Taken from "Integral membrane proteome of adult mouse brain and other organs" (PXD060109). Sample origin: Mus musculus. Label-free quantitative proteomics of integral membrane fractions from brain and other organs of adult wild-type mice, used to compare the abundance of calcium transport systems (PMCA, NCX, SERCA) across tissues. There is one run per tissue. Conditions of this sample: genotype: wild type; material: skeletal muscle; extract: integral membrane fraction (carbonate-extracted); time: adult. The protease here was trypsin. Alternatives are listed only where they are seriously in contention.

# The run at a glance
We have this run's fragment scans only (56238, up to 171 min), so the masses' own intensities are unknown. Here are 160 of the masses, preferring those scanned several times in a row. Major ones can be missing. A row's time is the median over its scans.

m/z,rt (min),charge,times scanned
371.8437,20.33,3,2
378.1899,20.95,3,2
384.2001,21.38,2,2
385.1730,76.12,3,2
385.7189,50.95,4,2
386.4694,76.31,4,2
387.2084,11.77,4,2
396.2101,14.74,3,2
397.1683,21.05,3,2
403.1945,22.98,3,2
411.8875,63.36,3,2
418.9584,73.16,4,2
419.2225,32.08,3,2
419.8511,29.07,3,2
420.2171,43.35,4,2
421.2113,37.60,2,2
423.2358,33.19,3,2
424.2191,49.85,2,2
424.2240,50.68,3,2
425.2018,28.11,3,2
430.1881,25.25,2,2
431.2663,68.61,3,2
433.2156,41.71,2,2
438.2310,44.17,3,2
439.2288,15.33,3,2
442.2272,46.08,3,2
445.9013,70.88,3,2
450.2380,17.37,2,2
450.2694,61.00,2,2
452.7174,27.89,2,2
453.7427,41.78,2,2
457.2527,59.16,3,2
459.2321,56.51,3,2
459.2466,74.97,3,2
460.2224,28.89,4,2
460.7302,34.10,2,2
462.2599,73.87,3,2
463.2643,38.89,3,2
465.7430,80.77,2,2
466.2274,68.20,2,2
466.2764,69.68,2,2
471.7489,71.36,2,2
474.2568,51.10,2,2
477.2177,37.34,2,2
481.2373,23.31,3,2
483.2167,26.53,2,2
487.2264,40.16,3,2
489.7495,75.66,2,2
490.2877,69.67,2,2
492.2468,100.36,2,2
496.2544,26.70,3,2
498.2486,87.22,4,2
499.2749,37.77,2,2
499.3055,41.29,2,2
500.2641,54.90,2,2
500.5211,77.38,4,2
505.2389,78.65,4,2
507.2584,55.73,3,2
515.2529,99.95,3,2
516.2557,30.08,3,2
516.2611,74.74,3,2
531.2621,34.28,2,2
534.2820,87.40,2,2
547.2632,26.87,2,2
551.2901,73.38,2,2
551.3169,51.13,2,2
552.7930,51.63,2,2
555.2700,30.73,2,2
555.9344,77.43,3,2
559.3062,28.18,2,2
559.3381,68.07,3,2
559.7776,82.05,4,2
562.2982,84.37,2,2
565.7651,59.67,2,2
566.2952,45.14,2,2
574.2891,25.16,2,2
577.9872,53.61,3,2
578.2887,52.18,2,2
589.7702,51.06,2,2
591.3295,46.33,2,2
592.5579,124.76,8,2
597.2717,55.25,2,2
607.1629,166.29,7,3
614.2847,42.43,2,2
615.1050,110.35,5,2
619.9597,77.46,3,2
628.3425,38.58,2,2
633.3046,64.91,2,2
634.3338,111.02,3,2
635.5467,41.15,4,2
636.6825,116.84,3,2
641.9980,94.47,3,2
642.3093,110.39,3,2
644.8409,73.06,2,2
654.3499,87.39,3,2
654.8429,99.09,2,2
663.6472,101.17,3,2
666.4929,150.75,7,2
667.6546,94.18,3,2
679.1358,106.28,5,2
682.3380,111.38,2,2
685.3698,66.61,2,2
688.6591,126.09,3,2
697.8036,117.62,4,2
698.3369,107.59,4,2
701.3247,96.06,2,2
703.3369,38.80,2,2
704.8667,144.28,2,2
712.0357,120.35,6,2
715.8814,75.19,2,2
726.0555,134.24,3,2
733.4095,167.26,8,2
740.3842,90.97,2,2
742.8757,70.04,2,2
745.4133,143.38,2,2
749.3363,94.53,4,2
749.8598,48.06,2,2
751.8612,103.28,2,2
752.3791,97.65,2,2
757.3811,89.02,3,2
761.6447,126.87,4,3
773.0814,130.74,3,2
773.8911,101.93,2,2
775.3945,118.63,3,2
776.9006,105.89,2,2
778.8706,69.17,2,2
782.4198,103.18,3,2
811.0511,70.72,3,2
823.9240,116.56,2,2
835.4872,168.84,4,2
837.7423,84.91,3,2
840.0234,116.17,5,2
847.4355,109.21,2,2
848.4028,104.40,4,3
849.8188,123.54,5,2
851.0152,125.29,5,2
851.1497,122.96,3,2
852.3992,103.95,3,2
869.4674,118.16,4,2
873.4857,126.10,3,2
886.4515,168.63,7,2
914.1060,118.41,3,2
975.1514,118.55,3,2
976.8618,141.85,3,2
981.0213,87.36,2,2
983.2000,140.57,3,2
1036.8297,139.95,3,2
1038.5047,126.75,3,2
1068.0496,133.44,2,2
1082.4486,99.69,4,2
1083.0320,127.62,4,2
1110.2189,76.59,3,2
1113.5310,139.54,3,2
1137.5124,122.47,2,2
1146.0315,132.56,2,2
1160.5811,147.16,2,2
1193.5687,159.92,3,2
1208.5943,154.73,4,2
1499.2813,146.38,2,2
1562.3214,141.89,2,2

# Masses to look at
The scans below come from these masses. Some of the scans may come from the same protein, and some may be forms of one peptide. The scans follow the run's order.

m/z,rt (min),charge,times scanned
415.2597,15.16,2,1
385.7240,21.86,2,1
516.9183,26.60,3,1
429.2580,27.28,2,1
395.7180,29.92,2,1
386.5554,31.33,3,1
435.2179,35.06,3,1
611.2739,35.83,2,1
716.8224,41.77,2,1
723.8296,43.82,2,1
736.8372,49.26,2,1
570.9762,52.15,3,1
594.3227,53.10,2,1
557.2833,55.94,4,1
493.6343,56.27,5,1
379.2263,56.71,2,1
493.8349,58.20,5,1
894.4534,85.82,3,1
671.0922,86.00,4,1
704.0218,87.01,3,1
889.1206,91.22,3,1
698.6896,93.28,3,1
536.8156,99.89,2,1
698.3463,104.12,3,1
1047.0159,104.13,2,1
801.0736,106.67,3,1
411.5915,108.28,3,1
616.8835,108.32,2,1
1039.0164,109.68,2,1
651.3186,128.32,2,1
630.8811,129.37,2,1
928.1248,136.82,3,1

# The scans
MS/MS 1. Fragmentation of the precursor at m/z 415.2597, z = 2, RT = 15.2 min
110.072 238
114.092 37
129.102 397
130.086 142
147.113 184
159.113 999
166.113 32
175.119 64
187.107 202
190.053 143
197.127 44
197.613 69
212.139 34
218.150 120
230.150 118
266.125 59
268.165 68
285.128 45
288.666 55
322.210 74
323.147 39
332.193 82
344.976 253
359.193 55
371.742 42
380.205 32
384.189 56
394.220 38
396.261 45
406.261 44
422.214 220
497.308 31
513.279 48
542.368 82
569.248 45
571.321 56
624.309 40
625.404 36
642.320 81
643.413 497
Shortlist:
1. SVTKPVAK (confidence 99%)
Source protein: Junctophilin-1 (Jph1, Q9ET80)
Explained peaks:
* 159.11 = a2
* 643.41 = y6
* 129.10 = y1-H2O
* 187.11 = b2
* 147.11 = y1
* 130.09 = y1-NH3
* 218.15 = y2
* 230.15 = int. TK
* 542.37 = y5
* 322.21 = y6++
* 268.17 = int. PVA
* 396.26 = y4-H2O
* 406.26 = prec-H2O++
* 197.13 = int. PV
* 371.74 = y7++
* 625.40 = y6-H2O
* 212.14 = int. TK-H2O

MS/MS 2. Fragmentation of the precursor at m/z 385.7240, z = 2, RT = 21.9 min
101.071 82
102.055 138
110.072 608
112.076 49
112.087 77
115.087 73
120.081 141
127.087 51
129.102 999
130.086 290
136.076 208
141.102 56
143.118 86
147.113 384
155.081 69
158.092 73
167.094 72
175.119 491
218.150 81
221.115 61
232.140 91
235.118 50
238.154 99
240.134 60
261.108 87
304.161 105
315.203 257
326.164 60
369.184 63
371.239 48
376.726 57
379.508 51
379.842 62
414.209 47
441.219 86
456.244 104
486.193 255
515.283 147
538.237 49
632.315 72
Shortlist:
1. [Formyl]-VKAEPAK (confidence 90%)
Source protein: Phosphoglycerate kinase 1 (Pgk1, P09411)
Explained peaks:
* 129.10 = y1-H2O
* 147.11 = y1
* 130.09 = y1-NH3
* 315.20 = y3
* 515.28 = y5
* 102.06 = immonium E
* 304.16 = b6-NH3++
* 456.24 = b4
* 238.15 = b2-H2O
* 218.15 = y2

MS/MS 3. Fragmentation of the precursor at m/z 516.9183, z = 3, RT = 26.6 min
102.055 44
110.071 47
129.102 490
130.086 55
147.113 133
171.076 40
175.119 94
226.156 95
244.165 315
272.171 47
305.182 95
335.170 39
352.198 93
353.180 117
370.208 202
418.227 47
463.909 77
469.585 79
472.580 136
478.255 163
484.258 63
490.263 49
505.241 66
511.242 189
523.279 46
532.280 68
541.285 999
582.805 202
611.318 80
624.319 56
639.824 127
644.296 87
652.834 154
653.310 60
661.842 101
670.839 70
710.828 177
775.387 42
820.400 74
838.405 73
Shortlist:
1. KGTT[Phospho]PPRSPESSPK (confidence 70%)
2. KGTTPPRS[Phospho]PESSPK (confidence 15%)
3. anything else (confidence 15%)
Positional isomers that this scan does not fully resolve.
Source protein: Junctophilin-1 (Jph1, Q9ET80)
Explained peaks, assuming the first:
* 541.29 = y10++
* 129.10 = y1-H2O
* 244.17 = y2
* 582.81 = y11-H3PO4++
* 370.21 = b4-H3PO4
* 511.24 = prec-NH3+++
* 710.83 = y13++
* 652.83 = b13-H3PO4++
* 147.11 = y1
* 661.84 = y13-H3PO4++
* 226.16 = y2-H2O
* 644.30 = b12-H2O++
* 532.28 = y10-H2O++
* 484.26 = prec-H3PO4+++
* 130.09 = y1-NH3
* 418.23 = y4
* 102.06 = immonium E

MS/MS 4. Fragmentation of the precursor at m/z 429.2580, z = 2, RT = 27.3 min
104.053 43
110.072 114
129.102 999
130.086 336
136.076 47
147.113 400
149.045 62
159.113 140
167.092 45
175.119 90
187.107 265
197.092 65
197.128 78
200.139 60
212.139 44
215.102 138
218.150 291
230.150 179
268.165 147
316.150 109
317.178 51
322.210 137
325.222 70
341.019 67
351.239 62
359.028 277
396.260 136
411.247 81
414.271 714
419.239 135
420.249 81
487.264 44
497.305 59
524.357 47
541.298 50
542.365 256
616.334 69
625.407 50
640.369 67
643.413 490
Compared with scan 1, the neutral mass is about 28.00 Da heavier. The peaks in common include that scan's y1, y2, y5, y6 and y6++. Shifted by that mass: that scan's b2 to 215.10.
Shortlist:
1. [Formyl]-SVTKPVAK (confidence 75%)
2. S[Formyl]VTKPVAK (confidence 10%)
Positional isomers that this scan does not fully resolve.
Source protein: Junctophilin-1 (Jph1, Q9ET80)
Explained peaks, assuming the first:
* 129.10 = y1-H2O
* 414.27 = y4
* 643.41 = y6
* 147.11 = y1
* 130.09 = y1-NH3
* 218.15 = y2
* 187.11 = a2
* 542.37 = y5
* 230.15 = int. TK
* 268.17 = int. PVA
* 215.10 = b2
* 322.21 = y6++
* 396.26 = y4-H2O
* 316.15 = b3
* 420.25 = prec-H2O++
* 197.13 = int. PV
* 325.22 = int. KPV
* 640.37 = b6
* 197.09 = b2-H2O
* 200.14 = y2-H2O
* 541.30 = b5
* 625.41 = y6-H2O
* 212.14 = int. TK-H2O

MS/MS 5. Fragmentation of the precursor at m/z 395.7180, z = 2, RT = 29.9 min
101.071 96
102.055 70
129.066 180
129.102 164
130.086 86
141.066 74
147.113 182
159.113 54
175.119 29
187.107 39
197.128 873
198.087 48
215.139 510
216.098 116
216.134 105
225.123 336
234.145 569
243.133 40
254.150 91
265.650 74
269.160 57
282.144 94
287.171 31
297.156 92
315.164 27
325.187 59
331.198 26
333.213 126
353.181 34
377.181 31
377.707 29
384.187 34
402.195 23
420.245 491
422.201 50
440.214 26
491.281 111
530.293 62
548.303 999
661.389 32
Shortlist:
1. ELGASVSK (confidence 99%)
Source protein: Junctophilin-1 (Jph1, Q9ET80)
Explained peaks:
* 548.30 = y6
* 234.15 = y2
* 215.14 = a2
* 420.25 = y4
* 225.12 = b2-H2O
* 147.11 = y1
* 129.07 = int. GA
* 129.10 = y1-H2O
* 333.21 = y3
* 216.10 = int. GAS
* 491.28 = y5
* 216.13 = y2-H2O
* 101.07 = int. GA-CO
* 282.14 = b3-H2O
* 130.09 = y1-NH3
* 265.65 = y6-H2O++
* 102.06 = a1
* 530.29 = y6-H2O
* 159.11 = int. SV-CO
* 198.09 = int. GAS-H2O
* 243.13 = b2
* 187.11 = int. SV
* 353.18 = b4-H2O
* 661.39 = y7
* 315.16 = int. GASV
* 331.20 = y7++
* 440.21 = b5-H2O

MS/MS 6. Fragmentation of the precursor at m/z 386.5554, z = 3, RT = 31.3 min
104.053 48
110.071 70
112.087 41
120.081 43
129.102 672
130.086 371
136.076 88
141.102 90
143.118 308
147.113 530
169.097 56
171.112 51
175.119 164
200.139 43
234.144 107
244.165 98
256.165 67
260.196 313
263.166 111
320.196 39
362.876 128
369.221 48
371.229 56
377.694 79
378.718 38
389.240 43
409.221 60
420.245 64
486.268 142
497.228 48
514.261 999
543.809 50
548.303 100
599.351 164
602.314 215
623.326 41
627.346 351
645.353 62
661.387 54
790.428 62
Against scan 5, the neutral mass is about 367.22 Da heavier. Shared peaks include that scan's y1, y2, y4, y6 and y7.
Shortlist:
1. APAKELGASVSK (confidence 99%)
Source protein: Junctophilin-1 (Jph1, Q9ET80)
Explained peaks:
* 129.10 = y1-H2O
* 147.11 = y1
* 130.09 = y1-NH3
* 362.88 = y11+++
* 234.14 = y2
* 548.30 = y6
* 141.10 = a2
* 420.25 = y4
* 790.43 = y8
* 169.10 = b2
* 371.23 = int. KEL
* 661.39 = y7
* 543.81 = y11++

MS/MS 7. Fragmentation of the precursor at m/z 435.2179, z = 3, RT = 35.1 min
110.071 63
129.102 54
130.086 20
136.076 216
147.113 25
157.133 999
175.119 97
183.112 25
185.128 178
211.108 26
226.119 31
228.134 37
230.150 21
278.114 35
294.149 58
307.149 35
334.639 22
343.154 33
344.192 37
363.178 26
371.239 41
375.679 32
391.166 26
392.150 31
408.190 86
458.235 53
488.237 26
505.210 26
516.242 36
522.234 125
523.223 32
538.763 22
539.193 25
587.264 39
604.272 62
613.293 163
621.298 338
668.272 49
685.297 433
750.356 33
Shortlist:
1. LNTPQHPPEDR (confidence 99%)
Source protein: Junctophilin-1 (Jph1, Q9ET80)
Explained peaks:
* 613.29 = y5
* 175.12 = y1
* 110.07 = immonium H
* 587.26 = y10-NH3++
* 228.13 = b2
* 516.24 = y4
* 307.15 = y5++
* 750.36 = y6
* 375.68 = y6++
* 211.11 = b2-NH3
* 488.24 = y8++
* 538.76 = y9++

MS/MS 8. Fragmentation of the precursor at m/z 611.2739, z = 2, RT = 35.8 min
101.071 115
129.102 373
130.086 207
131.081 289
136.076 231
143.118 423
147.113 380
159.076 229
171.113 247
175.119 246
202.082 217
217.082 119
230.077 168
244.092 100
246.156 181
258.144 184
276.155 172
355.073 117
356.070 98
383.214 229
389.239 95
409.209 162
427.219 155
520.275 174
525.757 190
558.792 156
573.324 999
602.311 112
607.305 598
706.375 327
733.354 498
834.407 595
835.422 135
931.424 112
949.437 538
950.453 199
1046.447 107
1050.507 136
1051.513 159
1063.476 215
Shortlist:
1. ASNDTC[Carbamidomethyl]PSLEK (confidence 99%)
Source protein: Junctophilin-1 (Jph1, Q9ET80)
Explained peaks:
* 573.32 = y5
* 834.41 = y7
* 949.44 = y8
* 733.35 = y6
* 147.11 = y1
* 129.10 = y1-H2O
* 131.08 = a2
* 159.08 = b2
* 202.08 = int. SN
* 1063.48 = y9
* 130.09 = y1-NH3
* 258.14 = y2-H2O
* 276.16 = y2
* 230.08 = int. ND
* 427.22 = int. PSLE
* 217.08 = int. DT
* 931.42 = y8-H2O
* 1046.45 = y9-NH3
* 389.24 = y3

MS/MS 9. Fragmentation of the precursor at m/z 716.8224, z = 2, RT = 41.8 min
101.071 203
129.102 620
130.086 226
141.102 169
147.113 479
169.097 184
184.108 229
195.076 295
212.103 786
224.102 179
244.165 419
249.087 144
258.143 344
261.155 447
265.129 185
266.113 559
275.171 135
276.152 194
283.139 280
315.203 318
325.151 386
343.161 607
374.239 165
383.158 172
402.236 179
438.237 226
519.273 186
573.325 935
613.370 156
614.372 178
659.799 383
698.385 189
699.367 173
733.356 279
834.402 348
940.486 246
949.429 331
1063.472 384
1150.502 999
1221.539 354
Compared with scan 8, the neutral mass is about 211.10 Da heavier. Shared peaks include scan 8's y1, y2, y5, y6, y7, y8 and y9.
Shortlist:
1. NPASNDTC[Carbamidomethyl]PSLEK (confidence 99%)
Source protein: Junctophilin-1 (Jph1, Q9ET80)
Explained peaks:
* 1150.50 = y10
* 573.33 = y5
* 212.10 = b2
* 129.10 = y1-H2O
* 266.11 = b3-NH3
* 147.11 = y1
* 1063.47 = y9
* 659.80 = y12++
* 1221.54 = y11
* 834.40 = y7
* 258.14 = y2-H2O
* 949.43 = y8
* 195.08 = b2-NH3
* 283.14 = b3
* 733.36 = y6
* 184.11 = a2
* 130.09 = y1-NH3
* 276.15 = y2
* 265.13 = b3-H2O
* 169.10 = int. PA
* 141.10 = int. PA-CO

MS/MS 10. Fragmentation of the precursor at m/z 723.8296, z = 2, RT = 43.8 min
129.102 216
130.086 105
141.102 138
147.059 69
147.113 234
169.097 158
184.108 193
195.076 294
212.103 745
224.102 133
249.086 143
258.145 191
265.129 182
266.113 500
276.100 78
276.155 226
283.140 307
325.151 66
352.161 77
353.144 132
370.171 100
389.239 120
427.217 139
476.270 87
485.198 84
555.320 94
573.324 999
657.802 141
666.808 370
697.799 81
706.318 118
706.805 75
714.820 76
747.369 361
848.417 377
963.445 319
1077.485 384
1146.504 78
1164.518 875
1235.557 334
Compared with scan 9, the neutral mass is about 14.01 Da heavier. Recurring here: that scan's b2, b3, y1, y2 and y5. Shifted by that mass: scan 9's y6 to 747.37, y7 to 848.42, y8 to 963.45, y9 to 1077.49, y10 to 1164.52.
Shortlist:
1. NPASNDTC[Propionamide]PSLEK (confidence 90%)
Source protein: Junctophilin-1 (Jph1, Q9ET80)
Explained peaks:
* 573.32 = y5
* 1164.52 = y10
* 212.10 = b2
* 266.11 = b3-NH3
* 1077.49 = y9
* 848.42 = y7
* 666.81 = y12++
* 747.37 = y6
* 1235.56 = y11
* 963.45 = y8
* 283.14 = b3
* 195.08 = b2-NH3
* 147.11 = y1
* 276.16 = y2
* 129.10 = y1-H2O
* 184.11 = a2
* 258.15 = y2-H2O
* 265.13 = b3-H2O
* 169.10 = int. PA
* 657.80 = y12-H2O++
* 427.22 = int. PSLE
* 141.10 = int. PA-CO
* 353.14 = b4-NH3
* 389.24 = y3
* 130.09 = y1-NH3
* 370.17 = b4
* 476.27 = y4
* 485.20 = int. PASND
* 1146.50 = y10-H2O
* 276.10 = int. TC[Propionamide]
* 352.16 = b4-H2O
* 714.82 = prec-H2O++

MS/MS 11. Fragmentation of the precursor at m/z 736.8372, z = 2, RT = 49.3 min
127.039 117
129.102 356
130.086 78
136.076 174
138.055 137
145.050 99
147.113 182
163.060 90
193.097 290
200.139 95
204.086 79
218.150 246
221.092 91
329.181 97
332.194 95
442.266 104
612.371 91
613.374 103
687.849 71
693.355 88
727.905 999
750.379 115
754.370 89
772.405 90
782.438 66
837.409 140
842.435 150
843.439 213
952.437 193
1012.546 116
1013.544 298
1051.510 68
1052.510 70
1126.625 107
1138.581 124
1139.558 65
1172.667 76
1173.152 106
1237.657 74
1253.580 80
Shortlist:
1. GYGGSVDSGPTYNAK (confidence 99%)
Source protein: Disintegrin and metalloproteinase domain-containing protein 9 (Adam9, Q61072)
Explained peaks:
* 129.10 = y1-H2O
* 193.10 = a2
* 218.15 = y2
* 952.44 = y9
* 147.11 = y1
* 136.08 = immonium Y
* 837.41 = y8
* 750.38 = y7
* 332.19 = y3
* 200.14 = y2-H2O
* 221.09 = b2
* 693.36 = y6
* 130.09 = y1-NH3
* 1052.51 = y10 M+1
* 1051.51 = y10

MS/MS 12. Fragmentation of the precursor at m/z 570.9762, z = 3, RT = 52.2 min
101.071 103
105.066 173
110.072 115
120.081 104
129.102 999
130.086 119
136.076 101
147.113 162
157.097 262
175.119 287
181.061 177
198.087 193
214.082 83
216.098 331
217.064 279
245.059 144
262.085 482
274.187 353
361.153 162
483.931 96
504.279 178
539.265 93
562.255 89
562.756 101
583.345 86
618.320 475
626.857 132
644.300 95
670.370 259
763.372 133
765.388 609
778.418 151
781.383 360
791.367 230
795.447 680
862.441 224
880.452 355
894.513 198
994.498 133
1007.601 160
Shortlist:
1. GVSQSSSALVPRPSPNK (confidence 99%)
Source protein: Junctophilin-1 (Jph1, Q9ET80)
Explained peaks:
* 129.10 = a2
* 795.45 = y7
* 157.10 = b2
* 670.37 = y13++
* 894.51 = y8
* 147.11 = y1
* 1007.60 = y9
* 778.42 = y7-NH3
* 626.86 = y12++
* 130.09 = y1-NH3
* 101.07 = immonium Q

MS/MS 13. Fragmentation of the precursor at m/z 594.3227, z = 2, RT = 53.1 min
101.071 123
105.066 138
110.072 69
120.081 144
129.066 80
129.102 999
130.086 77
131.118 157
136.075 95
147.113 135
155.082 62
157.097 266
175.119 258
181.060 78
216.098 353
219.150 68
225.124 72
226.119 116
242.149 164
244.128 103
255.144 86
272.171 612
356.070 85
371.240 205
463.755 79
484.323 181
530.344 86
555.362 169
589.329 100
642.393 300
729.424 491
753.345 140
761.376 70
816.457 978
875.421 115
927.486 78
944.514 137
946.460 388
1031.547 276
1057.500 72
Compared with scan 12, the neutral mass is about 523.28 Da lighter. Shared peaks include that scan's b2. Moved by the same mass: scan 12's y7 to 272.17 (y2 here), y8 to 371.24 (y3 here), y9 to 484.32 (y4 here).
Shortlist:
1. GVSQSSSALVPR (confidence 99%)
Source protein: Junctophilin-1 (Jph1, Q9ET80)
Explained peaks:
* 129.10 = a2
* 816.46 = y8
* 272.17 = y2
* 729.42 = y7
* 216.10 = int. SQ
* 642.39 = y6
* 1031.55 = y10
* 157.10 = b2
* 175.12 = y1
* 371.24 = y3
* 484.32 = y4
* 555.36 = y5
* 944.51 = y9
* 101.07 = immonium Q
* 226.12 = b3-H2O
* 244.13 = b3
* 255.14 = y2-NH3
* 463.76 = y9-H2O++
* 927.49 = y9-NH3

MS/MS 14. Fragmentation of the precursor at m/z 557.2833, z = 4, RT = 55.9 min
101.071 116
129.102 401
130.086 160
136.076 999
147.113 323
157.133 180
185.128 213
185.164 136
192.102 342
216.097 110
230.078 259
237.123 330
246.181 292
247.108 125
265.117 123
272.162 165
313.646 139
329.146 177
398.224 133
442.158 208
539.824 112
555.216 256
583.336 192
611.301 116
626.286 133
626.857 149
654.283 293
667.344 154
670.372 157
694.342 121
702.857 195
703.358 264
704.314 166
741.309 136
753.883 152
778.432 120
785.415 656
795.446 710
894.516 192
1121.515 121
Against scan 12, the neutral mass is about 515.20 Da heavier. The peaks in common include that scan's y1, y7, y8, y12++ and y13++.
Shortlist:
1. EDDRGVSQSSSALVPRPSPNK (confidence 90%)
Source protein: Junctophilin-1 (Jph1, Q9ET80)
Explained peaks:
* 795.45 = y7
* 129.10 = y1-H2O
* 147.11 = y1
* 654.28 = b6-H2O
* 555.22 = b5-H2O
* 894.52 = y8
* 583.34 = y11++
* 272.16 = int. SAL
* 130.09 = y1-NH3
* 670.37 = y13++
* 626.86 = y12++
* 741.31 = b7-H2O
* 398.22 = y7++
* 778.43 = y7-NH3
* 101.07 = immonium Q
* 539.82 = y10++

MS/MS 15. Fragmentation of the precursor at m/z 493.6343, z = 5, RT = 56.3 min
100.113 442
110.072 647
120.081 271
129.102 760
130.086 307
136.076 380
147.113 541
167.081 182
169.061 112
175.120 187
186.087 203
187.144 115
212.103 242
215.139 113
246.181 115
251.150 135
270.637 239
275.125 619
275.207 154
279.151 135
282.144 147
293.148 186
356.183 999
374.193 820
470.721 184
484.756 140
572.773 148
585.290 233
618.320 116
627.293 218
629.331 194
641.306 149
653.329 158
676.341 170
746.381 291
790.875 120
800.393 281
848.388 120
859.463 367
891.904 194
Shortlist:
1. HHVPNPSN[Deamidated]GELHSQYHGYYVK (confidence 95%)
Source protein: Junctophilin-1 (Jph1, Q9ET80)
Explained peaks:
* 356.18 = b3-H2O
* 374.19 = b3
* 129.10 = y1-H2O
* 110.07 = immonium H
* 275.13 = b2
* 147.11 = y1
* 136.08 = immonium Y
* 130.09 = y1-NH3
* 212.10 = int. PN
* 585.29 = b5
* 627.29 = y16+++
* 891.90 = y15++
* 629.33 = y5
* 293.15 = b5++
* 641.31 = y10++
* 572.77 = y9++
* 251.15 = int. LH
* 848.39 = y14++
* 790.88 = y13++
* 246.18 = y2

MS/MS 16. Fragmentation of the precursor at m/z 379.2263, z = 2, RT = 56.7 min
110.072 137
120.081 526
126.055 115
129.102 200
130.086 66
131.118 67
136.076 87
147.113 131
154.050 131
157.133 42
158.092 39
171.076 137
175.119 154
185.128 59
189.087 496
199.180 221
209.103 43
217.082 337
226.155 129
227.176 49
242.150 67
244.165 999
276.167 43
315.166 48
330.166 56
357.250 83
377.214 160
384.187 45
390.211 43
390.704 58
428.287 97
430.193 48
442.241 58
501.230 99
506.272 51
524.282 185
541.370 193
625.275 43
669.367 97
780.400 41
Shortlist:
1. SELAIPK (confidence 99%)
Source protein: Junctophilin-1 (Jph1, Q9ET80)
Explained peaks:
* 244.17 = y2
* 189.09 = a2
* 217.08 = b2
* 129.10 = y1-H2O
* 541.37 = y5
* 147.11 = y1
* 226.16 = y2-H2O
* 428.29 = y4
* 357.25 = y3
* 130.09 = y1-NH3
* 185.13 = int. LA
* 330.17 = b3
* 157.13 = int. LA-CO
Looks chimeric with: KGEDALFTTR (3+), giving y1 175.12, y2 276.17, b3 315.17, y3 377.21, b4 430.19, b5 501.23, y4 524.28

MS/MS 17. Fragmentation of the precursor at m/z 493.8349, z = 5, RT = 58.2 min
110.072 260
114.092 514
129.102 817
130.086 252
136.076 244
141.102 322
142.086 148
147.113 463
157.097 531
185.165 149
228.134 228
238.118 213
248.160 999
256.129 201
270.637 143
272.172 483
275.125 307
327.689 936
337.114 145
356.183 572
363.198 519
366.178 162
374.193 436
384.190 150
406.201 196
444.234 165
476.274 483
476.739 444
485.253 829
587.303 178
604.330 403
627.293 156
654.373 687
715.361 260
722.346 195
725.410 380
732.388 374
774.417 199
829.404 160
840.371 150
Shortlist:
1. HHVPNPSN[Deamidated]GELHSQYHGYYVK selected as M+1 (confidence 40%)
2. HHVPN[Deamidated]PSNGELHSQYHGYYVK selected as M+1 (confidence 5%)
3. anything else (confidence 55%)
Source protein: Junctophilin-1 (Jph1, Q9ET80), if the peptide is right
Explained peaks, assuming the first:
* 129.10 = y1-H2O
* 356.18 = b3-H2O
* 147.11 = y1
* 374.19 = b3
* 275.13 = b2
* 110.07 = immonium H
* 130.09 = y1-NH3
* 136.08 = immonium Y
* 627.29 = y16+++

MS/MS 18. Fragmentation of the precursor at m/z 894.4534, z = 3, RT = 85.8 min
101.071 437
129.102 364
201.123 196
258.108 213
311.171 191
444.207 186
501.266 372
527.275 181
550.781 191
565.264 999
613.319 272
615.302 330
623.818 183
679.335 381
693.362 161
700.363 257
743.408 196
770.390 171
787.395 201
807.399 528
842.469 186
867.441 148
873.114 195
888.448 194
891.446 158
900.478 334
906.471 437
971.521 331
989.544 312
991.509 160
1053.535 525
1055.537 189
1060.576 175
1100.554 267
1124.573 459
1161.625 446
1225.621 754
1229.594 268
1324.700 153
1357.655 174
Shortlist:
1. LSQDKQSLAEEQVTAFVNKPSM[Oxidation]SK (confidence 99%)
Source protein: Junctophilin-1 (Jph1, Q9ET80)
Explained peaks:
* 565.26 = y5
* 1225.62 = y11
* 807.40 = y7
* 1053.54 = y9
* 1124.57 = y10
* 1161.63 = y11-CH4SO
* 101.07 = immonium Q
* 906.47 = y8
* 679.34 = b12++
* 501.27 = y5-CH4SO
* 129.10 = y1-H2O
* 900.48 = b8
* 971.52 = b9
* 615.30 = b11++
* 989.54 = y9-CH4SO
* 613.32 = y11++
* 1229.59 = b11
* 1100.55 = b10
* 700.36 = b6
* 258.11 = int. EQ
* 787.40 = b7
* 743.41 = y7-CH4SO
* 201.12 = b2
* 873.11 = prec-CH4SO+++
* 888.45 = b16++
* 550.78 = b10++
* 311.17 = b3-H2O
* 1055.54 = y19++
* 444.21 = b4
* 842.47 = y8-CH4SO
* 527.28 = y9++
* 1060.58 = y10-CH4SO
* 1357.66 = b12
* 770.39 = b14-H2O++
* 693.36 = y6
* 991.51 = y18++
* 891.45 = y16++
* 1324.70 = y12

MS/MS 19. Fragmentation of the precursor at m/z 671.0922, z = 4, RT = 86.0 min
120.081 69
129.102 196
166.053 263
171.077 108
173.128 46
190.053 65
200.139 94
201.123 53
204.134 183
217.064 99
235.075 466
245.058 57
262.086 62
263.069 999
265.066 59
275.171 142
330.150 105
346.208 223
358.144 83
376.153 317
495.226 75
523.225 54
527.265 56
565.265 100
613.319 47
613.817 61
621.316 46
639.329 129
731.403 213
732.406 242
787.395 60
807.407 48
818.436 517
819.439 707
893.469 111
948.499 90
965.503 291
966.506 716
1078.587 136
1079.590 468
The same neutral mass as scan 18, in a different charge state and at about the same time. Recurring here: scan 18's b2, b7, y5, y7, y9++ and y11++.
Shortlist:
1. LSQDKQSLAEEQVTAFVNKPSM[Oxidation]SK (confidence 90%)
Source protein: Junctophilin-1 (Jph1, Q9ET80)
Explained peaks:
* 129.10 = y1-H2O
* 565.27 = y5
* 120.08 = immonium F
* 613.82 = y11++ M+1
* 787.40 = b7
* 527.27 = y9++
* 201.12 = b2
* 807.41 = y7
* 613.32 = y11++
* 173.13 = a2
Looks chimeric with: NM[Oxidation]LFSGTNIAAGK (2+), giving y2 204.13, b2 262.09, y3 275.17, y4 346.21, y8 731.40, y9 818.44, y10 965.50, y11 1078.59

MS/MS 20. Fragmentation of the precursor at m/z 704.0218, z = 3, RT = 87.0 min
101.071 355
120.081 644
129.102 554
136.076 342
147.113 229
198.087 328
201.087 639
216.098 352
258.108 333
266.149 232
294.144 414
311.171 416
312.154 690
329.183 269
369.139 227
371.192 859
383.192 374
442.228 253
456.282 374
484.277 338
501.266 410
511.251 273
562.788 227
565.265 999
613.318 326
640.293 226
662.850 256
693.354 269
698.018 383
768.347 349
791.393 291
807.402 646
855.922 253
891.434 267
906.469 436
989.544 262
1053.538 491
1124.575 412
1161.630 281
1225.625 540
Against scan 18, the neutral mass is about 571.29 Da lighter. Shared peaks include scan 18's y6, y7, y8, y9, y10, y11, y11++ and y16++. Moved by the same mass: scan 18's b7 to 216.10 (b2 here), b8 to 329.18 (b3 here).
Shortlist:
1. QSLAEEQVTAFVNKPSM[Oxidation]SK (confidence 99%)
Source protein: Junctophilin-1 (Jph1, Q9ET80)
Explained peaks:
* 565.27 = y5
* 312.15 = b3-NH3
* 807.40 = y7
* 120.08 = immonium F
* 201.09 = int. AE
* 129.10 = y1-H2O
* 1225.63 = y11
* 1053.54 = y9
* 906.47 = y8
* 311.17 = b3-H2O
* 1124.58 = y10
* 501.27 = y5-CH4SO
* 698.02 = prec-H2O+++
* 383.19 = b4-NH3
* 101.07 = a1
* 216.10 = b2
* 768.35 = b7-H2O
* 258.11 = int. EQ
* 198.09 = b2-H2O
* 613.32 = y11++
* 791.39 = y14++
* 1161.63 = y11-CH4SO
* 511.25 = b5-H2O
* 329.18 = b3
* 693.35 = y6
* 891.43 = y16++
* 989.54 = y9-CH4SO
* 662.85 = y12++
* 855.92 = y15++
* 147.11 = y1
* 562.79 = y10++
* 640.29 = b6-H2O

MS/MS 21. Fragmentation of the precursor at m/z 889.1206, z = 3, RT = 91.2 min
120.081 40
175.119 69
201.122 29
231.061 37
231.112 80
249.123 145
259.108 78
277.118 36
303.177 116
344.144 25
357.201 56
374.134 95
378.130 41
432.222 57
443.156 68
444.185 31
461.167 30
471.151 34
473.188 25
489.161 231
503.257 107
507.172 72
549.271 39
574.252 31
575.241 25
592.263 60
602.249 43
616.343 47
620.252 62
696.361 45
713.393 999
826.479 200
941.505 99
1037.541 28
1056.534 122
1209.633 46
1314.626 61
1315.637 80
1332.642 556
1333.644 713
Relative to scan 18, the neutral mass is about 16.00 Da lighter. Shared peaks include that scan's b2. Shifted by that mass: scan 18's y5 to 549.27, y9 to 1037.54, y11 to 1209.63.
Shortlist:
1. LSQDKQSLAEEQVTAFVNKPSMSK (confidence 60%)
2. anything else (confidence 40%)
Source protein: Junctophilin-1 (Jph1, Q9ET80), if the peptide is right
Explained peaks:
* 1209.63 = y11
* 120.08 = immonium F
* 549.27 = y5
* 201.12 = b2
* 1037.54 = y9

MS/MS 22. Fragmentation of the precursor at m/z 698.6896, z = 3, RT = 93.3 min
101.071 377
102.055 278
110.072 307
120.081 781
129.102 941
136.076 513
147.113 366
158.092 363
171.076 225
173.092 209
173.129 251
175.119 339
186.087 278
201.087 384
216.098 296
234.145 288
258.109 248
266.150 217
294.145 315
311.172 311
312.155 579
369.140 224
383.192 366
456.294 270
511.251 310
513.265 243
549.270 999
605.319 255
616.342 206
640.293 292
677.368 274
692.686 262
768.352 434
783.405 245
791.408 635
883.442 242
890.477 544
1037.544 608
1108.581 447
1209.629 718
Against scan 20, this peptide measures about 16.00 Da lighter. The peaks in common include scan 20's b2 and y1. Shifted by that mass: scan 20's y5 to 549.27, y6 to 677.37, y7 to 791.41, y8 to 890.48, y9 to 1037.54.
Shortlist:
1. QSLAEEQVTAFVNKPSMSK (confidence 99%)
Source protein: Junctophilin-1 (Jph1, Q9ET80)
Explained peaks:
* 549.27 = y5
* 129.10 = y1-H2O
* 120.08 = immonium F
* 1209.63 = y11
* 791.41 = y7
* 1037.54 = y9
* 312.16 = b3-NH3
* 890.48 = y8
* 1108.58 = y10
* 768.35 = b7-H2O
* 201.09 = int. AE
* 101.07 = a1
* 383.19 = b4-NH3
* 147.11 = y1
* 311.17 = b3-H2O
* 511.25 = b5-H2O
* 216.10 = b2
* 640.29 = b6-H2O
* 234.15 = y2
* 102.06 = immonium E
* 677.37 = y6
* 692.69 = prec-H2O+++
* 605.32 = y11++
* 258.11 = int. EQ
* 783.41 = y14++
* 883.44 = y16++
* 173.09 = int. TA

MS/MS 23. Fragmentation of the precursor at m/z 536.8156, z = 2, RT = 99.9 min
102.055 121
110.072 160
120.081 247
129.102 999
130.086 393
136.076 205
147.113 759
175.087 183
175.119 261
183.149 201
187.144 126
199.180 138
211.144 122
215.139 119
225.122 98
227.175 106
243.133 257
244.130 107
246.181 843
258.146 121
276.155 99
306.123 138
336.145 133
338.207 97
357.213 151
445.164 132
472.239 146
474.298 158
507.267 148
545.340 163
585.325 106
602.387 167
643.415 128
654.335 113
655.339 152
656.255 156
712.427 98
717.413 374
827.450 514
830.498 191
Shortlist:
1. [Formyl]-LTLDKLDVK (confidence 80%)
2. LT[Formyl]LDKLDVK (confidence 5%)
Positional isomers that this scan does not fully resolve.
Source protein: Phosphoglycerate kinase 1 (Pgk1, P09411)
Explained peaks, assuming the first:
* 129.10 = y1-H2O
* 246.18 = y2
* 147.11 = y1
* 827.45 = b7
* 130.09 = y1-NH3
* 717.41 = y6
* 243.13 = b2
* 830.50 = y7
* 602.39 = y5
* 357.21 = int. LDK
* 472.24 = int. DKLD
* 215.14 = a2
* 244.13 = int. DK
* 712.43 = b6
* 225.12 = b2-H2O
* 338.21 = b3-H2O

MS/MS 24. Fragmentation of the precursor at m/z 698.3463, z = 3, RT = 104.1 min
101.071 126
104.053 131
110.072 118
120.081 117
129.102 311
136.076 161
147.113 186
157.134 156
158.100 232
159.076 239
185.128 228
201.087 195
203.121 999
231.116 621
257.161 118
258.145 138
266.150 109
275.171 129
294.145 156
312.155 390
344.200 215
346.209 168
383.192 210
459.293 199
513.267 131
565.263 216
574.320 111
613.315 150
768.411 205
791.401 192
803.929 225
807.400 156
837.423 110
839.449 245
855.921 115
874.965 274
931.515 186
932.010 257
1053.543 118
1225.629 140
Compared with scan 20, this peptide measures about 17.03 Da lighter. Recurring here: scan 20's y1, y5, y7, y9, y11, y11++, y14++ and y15++. Shifted by that mass: scan 20's b3 to 312.16.
Shortlist:
1. [Gln->pyro-Glu]-QSLAEEQVTAFVNKPSM[Oxidation]SK (confidence 90%)
Source protein: Junctophilin-1 (Jph1, Q9ET80)
Explained peaks:
* 312.16 = b3
* 129.10 = y1-H2O
* 565.26 = y5
* 383.19 = b4
* 791.40 = y14++
* 147.11 = y1
* 807.40 = y7
* 294.15 = b3-H2O
* 613.32 = y11++
* 1225.63 = y11
* 104.05 = immonium M
* 101.07 = immonium Q
* 1053.54 = y9
* 120.08 = immonium F
* 855.92 = y15++
Looks chimeric with: MVLAAAGGVEHQQLLDLAQK (3+), giving b2 231.12, y2 275.17, b3 344.20, y3 346.21, y4 459.29, y5 574.32

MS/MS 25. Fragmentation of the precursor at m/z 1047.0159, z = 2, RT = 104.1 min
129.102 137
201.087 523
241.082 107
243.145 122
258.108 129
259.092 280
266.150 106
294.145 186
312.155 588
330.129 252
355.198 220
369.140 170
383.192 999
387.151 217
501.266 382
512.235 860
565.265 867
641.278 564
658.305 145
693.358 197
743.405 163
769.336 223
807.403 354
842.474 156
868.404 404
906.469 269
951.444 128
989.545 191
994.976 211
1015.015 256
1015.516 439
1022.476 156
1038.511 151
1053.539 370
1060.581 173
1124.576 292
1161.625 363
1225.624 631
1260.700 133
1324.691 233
Same neutral mass as scan 24, in a different charge state and at about the same time. Recurring here: that scan's b3, b4, y5, y7, y9 and y11.
Shortlist:
1. [Gln->pyro-Glu]-QSLAEEQVTAFVNKPSM[Oxidation]SK (confidence 99%)
Source protein: Junctophilin-1 (Jph1, Q9ET80)
Explained peaks:
* 383.19 = b4
* 565.27 = y5
* 512.24 = b5
* 1225.62 = y11
* 312.16 = b3
* 641.28 = b6
* 201.09 = int. AE
* 1015.52 = prec-CH4SO++ M+1
* 868.40 = b8
* 501.27 = y5-CH4SO
* 1053.54 = y9
* 1161.63 = y11-CH4SO
* 807.40 = y7
* 1124.58 = y10
* 259.09 = int. EE
* 906.47 = y8
* 1015.02 = prec-CH4SO++
* 330.13 = int. AEE
* 1324.69 = y12
* 769.34 = b7
* 355.20 = a4
* 387.15 = int. EEQ
* 693.36 = y6
* 989.55 = y9-CH4SO
* 294.15 = b3-H2O
* 1060.58 = y10-CH4SO
* 369.14 = int. EEQ-H2O
* 743.41 = y7-CH4SO
* 1022.48 = b10-H2O
* 842.47 = y8-CH4SO
* 129.10 = y1-H2O
* 1260.70 = y12-CH4SO
* 258.11 = int. EQ
* 951.44 = b9-H2O
* 243.15 = int. NK
* 241.08 = int. EE-H2O

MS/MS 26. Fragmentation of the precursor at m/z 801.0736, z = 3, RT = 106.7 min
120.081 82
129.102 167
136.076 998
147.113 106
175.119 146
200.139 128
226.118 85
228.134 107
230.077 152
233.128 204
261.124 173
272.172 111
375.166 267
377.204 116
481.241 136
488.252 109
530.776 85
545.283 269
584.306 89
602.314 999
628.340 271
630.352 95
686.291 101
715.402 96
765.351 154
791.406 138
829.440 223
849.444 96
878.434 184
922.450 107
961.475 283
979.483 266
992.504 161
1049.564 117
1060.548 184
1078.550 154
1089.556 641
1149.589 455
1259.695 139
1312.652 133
Shortlist:
1. NLDAVHDITVAYPYNIPQTEK (confidence 99%)
Source protein: Lysocardiolipin acyltransferase 1 (Lclat1, Q3UN02)
Explained peaks:
* 602.31 = y5
* 136.08 = immonium Y
* 1089.56 = y9
* 1149.59 = b11
* 961.48 = b9-H2O
* 545.28 = y9++
* 375.17 = int. PYN
* 979.48 = b9
* 829.44 = y7
* 233.13 = int. YP-CO
* 1060.55 = b10-H2O
* 878.43 = b8
* 261.12 = int. YP
* 129.10 = y1-H2O
* 992.50 = y8
* 1078.55 = b10
* 765.35 = b7
* 481.24 = b9-H2O++
* 1312.65 = b12
* 200.14 = a2
* 377.20 = y3
* 488.25 = int. PYNI
* 228.13 = b2
* 147.11 = y1
* 715.40 = y6
* 584.31 = y5-H2O
* 226.12 = int. PQ
* 530.78 = b10-H2O++

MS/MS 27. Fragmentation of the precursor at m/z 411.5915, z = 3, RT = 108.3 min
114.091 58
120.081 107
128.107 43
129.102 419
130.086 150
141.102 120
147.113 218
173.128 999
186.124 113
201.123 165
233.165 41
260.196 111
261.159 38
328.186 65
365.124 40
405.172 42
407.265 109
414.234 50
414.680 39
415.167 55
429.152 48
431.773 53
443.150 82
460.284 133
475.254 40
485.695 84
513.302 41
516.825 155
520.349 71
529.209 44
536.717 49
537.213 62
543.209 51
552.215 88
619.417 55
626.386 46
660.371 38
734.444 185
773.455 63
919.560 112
Shortlist:
1. SLLGKDVLFLK (confidence 99%)
Source protein: Phosphoglycerate kinase 1 (Pgk1, P09411)
Explained peaks:
* 173.13 = a2
* 129.10 = y1-H2O
* 147.11 = y1
* 734.44 = y6
* 201.12 = b2
* 516.83 = y9++
* 130.09 = y1-NH3
* 460.28 = y8++
* 186.12 = int. GK
* 919.56 = y8
* 260.20 = y2
* 407.27 = y3
* 120.08 = immonium F
* 520.35 = y4
* 328.19 = int. DVL
* 619.42 = y5
* 431.77 = y7++
* 414.23 = int. LGKD
* 233.17 = int. LF-CO
* 475.25 = int. DVLF
* 261.16 = int. LF

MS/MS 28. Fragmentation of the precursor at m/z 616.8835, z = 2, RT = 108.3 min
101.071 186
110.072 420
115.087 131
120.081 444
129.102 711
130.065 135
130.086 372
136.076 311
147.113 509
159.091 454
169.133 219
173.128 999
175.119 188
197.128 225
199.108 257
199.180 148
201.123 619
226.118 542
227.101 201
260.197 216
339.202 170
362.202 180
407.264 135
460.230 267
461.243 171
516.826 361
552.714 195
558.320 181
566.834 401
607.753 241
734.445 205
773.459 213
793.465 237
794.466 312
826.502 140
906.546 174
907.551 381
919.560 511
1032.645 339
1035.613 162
The same neutral mass as scan 27, in a different charge state and at about the same time. Shared peaks include scan 27's b2, y1, y2, y3, y6, y8 and y9++.
Shortlist:
1. SLLGKDVLFLK (confidence 99%)
Source protein: Phosphoglycerate kinase 1 (Pgk1, P09411)
Explained peaks:
* 173.13 = a2
* 129.10 = y1-H2O
* 201.12 = b2
* 919.56 = y8
* 147.11 = y1
* 120.08 = immonium F
* 130.09 = y1-NH3
* 516.83 = y9++
* 1032.65 = y9
* 260.20 = y2
* 734.45 = y6
* 826.50 = b8
* 407.26 = y3

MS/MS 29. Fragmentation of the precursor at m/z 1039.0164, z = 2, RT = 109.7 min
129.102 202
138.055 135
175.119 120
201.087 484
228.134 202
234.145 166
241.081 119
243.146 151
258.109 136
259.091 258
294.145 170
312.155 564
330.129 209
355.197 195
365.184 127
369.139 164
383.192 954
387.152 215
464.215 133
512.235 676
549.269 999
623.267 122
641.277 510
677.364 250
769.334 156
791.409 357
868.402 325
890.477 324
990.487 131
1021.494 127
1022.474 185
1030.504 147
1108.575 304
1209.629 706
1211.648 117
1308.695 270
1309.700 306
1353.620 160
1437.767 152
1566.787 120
Relative to scan 24, the neutral mass is about 16.00 Da lighter. Recurring here: scan 24's b3 and b4. Moved by the same mass: that scan's y5 to 549.27, y7 to 791.41, y11 to 1209.63.
Shortlist:
1. [Gln->pyro-Glu]-QSLAEEQVTAFVNKPSMSK (confidence 99%)
Source protein: Junctophilin-1 (Jph1, Q9ET80)
Explained peaks:
* 549.27 = y5
* 383.19 = b4
* 1209.63 = y11
* 512.24 = b5
* 312.16 = b3
* 641.28 = b6
* 201.09 = int. AE
* 791.41 = y7
* 868.40 = b8
* 890.48 = y8
* 1309.70 = y12 M+1
* 1108.58 = y10
* 1308.70 = y12
* 259.09 = int. EE
* 677.36 = y6
* 387.15 = int. EEQ
* 330.13 = int. AEE
* 129.10 = y1-H2O
* 228.13 = int. QV
* 355.20 = a4
* 1022.47 = b10-H2O
* 294.15 = b3-H2O
* 234.15 = y2
* 369.14 = int. EEQ-H2O
* 769.33 = b7
* 243.15 = int. NK
* 1030.50 = prec-NH3++
* 258.11 = int. EQ
* 365.18 = y3
* 623.27 = b6-H2O
* 241.08 = int. EE-H2O

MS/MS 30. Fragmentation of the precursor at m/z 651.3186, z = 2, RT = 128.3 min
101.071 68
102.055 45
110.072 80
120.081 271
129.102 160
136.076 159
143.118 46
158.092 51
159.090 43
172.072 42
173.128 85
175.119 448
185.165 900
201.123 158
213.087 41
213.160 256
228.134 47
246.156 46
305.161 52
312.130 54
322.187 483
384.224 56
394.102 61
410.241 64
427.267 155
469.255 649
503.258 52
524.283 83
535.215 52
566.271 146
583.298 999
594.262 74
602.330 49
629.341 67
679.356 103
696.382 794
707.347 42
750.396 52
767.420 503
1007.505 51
Shortlist: unknown

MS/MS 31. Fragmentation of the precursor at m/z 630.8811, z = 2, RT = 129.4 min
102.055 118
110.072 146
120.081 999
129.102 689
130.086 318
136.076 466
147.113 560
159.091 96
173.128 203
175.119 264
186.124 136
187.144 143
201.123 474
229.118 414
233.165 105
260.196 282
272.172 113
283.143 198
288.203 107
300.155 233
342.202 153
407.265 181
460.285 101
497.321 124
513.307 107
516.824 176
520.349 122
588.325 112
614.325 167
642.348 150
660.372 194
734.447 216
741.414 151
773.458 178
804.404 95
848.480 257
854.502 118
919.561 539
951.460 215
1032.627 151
Relative to scan 27, this peptide measures about 27.99 Da heavier. The peaks in common include scan 27's y1, y2, y3, y4, y6, y8, y8++ and y9++. Moved by the same mass: that scan's b2 to 229.12.
Shortlist:
1. [Formyl]-SLLGKDVLFLK (confidence 70%)
2. S[Formyl]LLGKDVLFLK (confidence 15%)
Positional isomers that this scan does not fully resolve.
Source protein: Phosphoglycerate kinase 1 (Pgk1, P09411)
Explained peaks, assuming the first:
* 120.08 = immonium F
* 129.10 = y1-H2O
* 147.11 = y1
* 919.56 = y8
* 201.12 = a2
* 229.12 = b2
* 130.09 = y1-NH3
* 260.20 = y2
* 734.45 = y6
* 407.27 = y3
* 516.82 = y9++
* 342.20 = b3
* 741.41 = b7
* 642.35 = b6
* 186.12 = int. GK
* 520.35 = y4
* 854.50 = b8
* 460.29 = y8++

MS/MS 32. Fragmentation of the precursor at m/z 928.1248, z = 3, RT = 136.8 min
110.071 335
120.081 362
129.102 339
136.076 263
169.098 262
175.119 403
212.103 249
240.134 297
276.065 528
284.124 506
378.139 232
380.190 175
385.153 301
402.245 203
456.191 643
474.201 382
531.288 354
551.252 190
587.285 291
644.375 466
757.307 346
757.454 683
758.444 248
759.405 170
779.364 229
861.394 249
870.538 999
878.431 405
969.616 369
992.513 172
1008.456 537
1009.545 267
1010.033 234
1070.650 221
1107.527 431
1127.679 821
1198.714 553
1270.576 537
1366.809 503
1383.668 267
Shortlist:
1. DC[Carbamidomethyl]VGPEVENAC[Carbamidomethyl]ANPAAGTVILLENLR (confidence 99%)
Source protein: Phosphoglycerate kinase 1 (Pgk1, P09411)
Explained peaks:
* 870.54 = y7
* 1127.68 = y10
* 757.45 = y6
* 1198.71 = y11
* 276.07 = b2
* 284.12 = int. GPE
* 1366.81 = y13
* 644.38 = y5
* 175.12 = y1
* 969.62 = y8
* 531.29 = y4
* 757.31 = b7
* 240.13 = int. PAA
* 169.10 = int. PA
* 212.10 = int. NP
* 1070.65 = y9
* 402.25 = y3

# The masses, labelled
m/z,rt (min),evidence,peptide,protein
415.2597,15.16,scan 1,SVTKPVAK,Jph1
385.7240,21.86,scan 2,[Formyl]-VKAEPAK,Pgk1
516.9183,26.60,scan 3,KGTT[Phospho]PPRSPESSPK (site uncertain),Jph1
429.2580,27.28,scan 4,[Formyl]-SVTKPVAK (site uncertain),Jph1
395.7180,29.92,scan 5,ELGASVSK,Jph1
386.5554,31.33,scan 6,APAKELGASVSK,Jph1
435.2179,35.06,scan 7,LNTPQHPPEDR,Jph1
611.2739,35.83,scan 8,ASNDTC[Carbamidomethyl]PSLEK,Jph1
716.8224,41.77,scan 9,NPASNDTC[Carbamidomethyl]PSLEK,Jph1
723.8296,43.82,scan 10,NPASNDTC[Propionamide]PSLEK,Jph1
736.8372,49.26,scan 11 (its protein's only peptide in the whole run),GYGGSVDSGPTYNAK,Adam9 (rests on one peptide)
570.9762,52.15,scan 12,GVSQSSSALVPRPSPNK,Jph1
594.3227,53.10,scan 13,GVSQSSSALVPR,Jph1
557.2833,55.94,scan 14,EDDRGVSQSSSALVPRPSPNK,Jph1
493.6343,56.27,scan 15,HHVPNPSN[Deamidated]GELHSQYHGYYVK,Jph1
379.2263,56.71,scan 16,SELAIPK,Jph1
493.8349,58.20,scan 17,HHVPNPSN[Deamidated]GELHSQYHGYYVK selected as M+1 (only a guess),"Jph1, if the peptide is right"
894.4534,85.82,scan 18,LSQDKQSLAEEQVTAFVNKPSM[Oxidation]SK,Jph1
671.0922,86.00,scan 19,LSQDKQSLAEEQVTAFVNKPSM[Oxidation]SK,Jph1
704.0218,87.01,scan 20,QSLAEEQVTAFVNKPSM[Oxidation]SK,Jph1
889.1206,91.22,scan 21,LSQDKQSLAEEQVTAFVNKPSMSK (uncertain),"Jph1, if the peptide is right"
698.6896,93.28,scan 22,QSLAEEQVTAFVNKPSMSK,Jph1
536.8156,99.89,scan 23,[Formyl]-LTLDKLDVK (site uncertain),Pgk1
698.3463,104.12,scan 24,[Gln->pyro-Glu]-QSLAEEQVTAFVNKPSM[Oxidation]SK,Jph1
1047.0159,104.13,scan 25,[Gln->pyro-Glu]-QSLAEEQVTAFVNKPSM[Oxidation]SK,Jph1
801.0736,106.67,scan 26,NLDAVHDITVAYPYNIPQTEK,Lclat1
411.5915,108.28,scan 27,SLLGKDVLFLK,Pgk1
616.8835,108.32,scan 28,SLLGKDVLFLK,Pgk1
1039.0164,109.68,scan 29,[Gln->pyro-Glu]-QSLAEEQVTAFVNKPSMSK,Jph1
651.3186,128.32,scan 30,unknown,-
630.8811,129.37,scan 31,[Formyl]-SLLGKDVLFLK (site uncertain),Pgk1
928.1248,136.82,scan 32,DC[Carbamidomethyl]VGPEVENAC[Carbamidomethyl]ANPAAGTVILLENLR,Pgk1

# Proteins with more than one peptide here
- Scans 1, 3, 4, 5, 6, 7, 8, 9, 10, 12, 13, 14, 15, 16, 18, 19, 20, 22, 24, 25 and 29: 14 peptides of Junctophilin-1 (Jph1, Q9ET80). These scans cover residues 458-471, 495-530, 535-587, 593-600 and 611-630 of its 660 residues. Scans 17 and 21 may belong here too.
- Scans 2, 23, 27, 28, 31 and 32: 4 peptides of Phosphoglycerate kinase 1 (Pgk1, P09411). These scans cover residues 7-15, 87-123 and 140-146 of its 417 residues.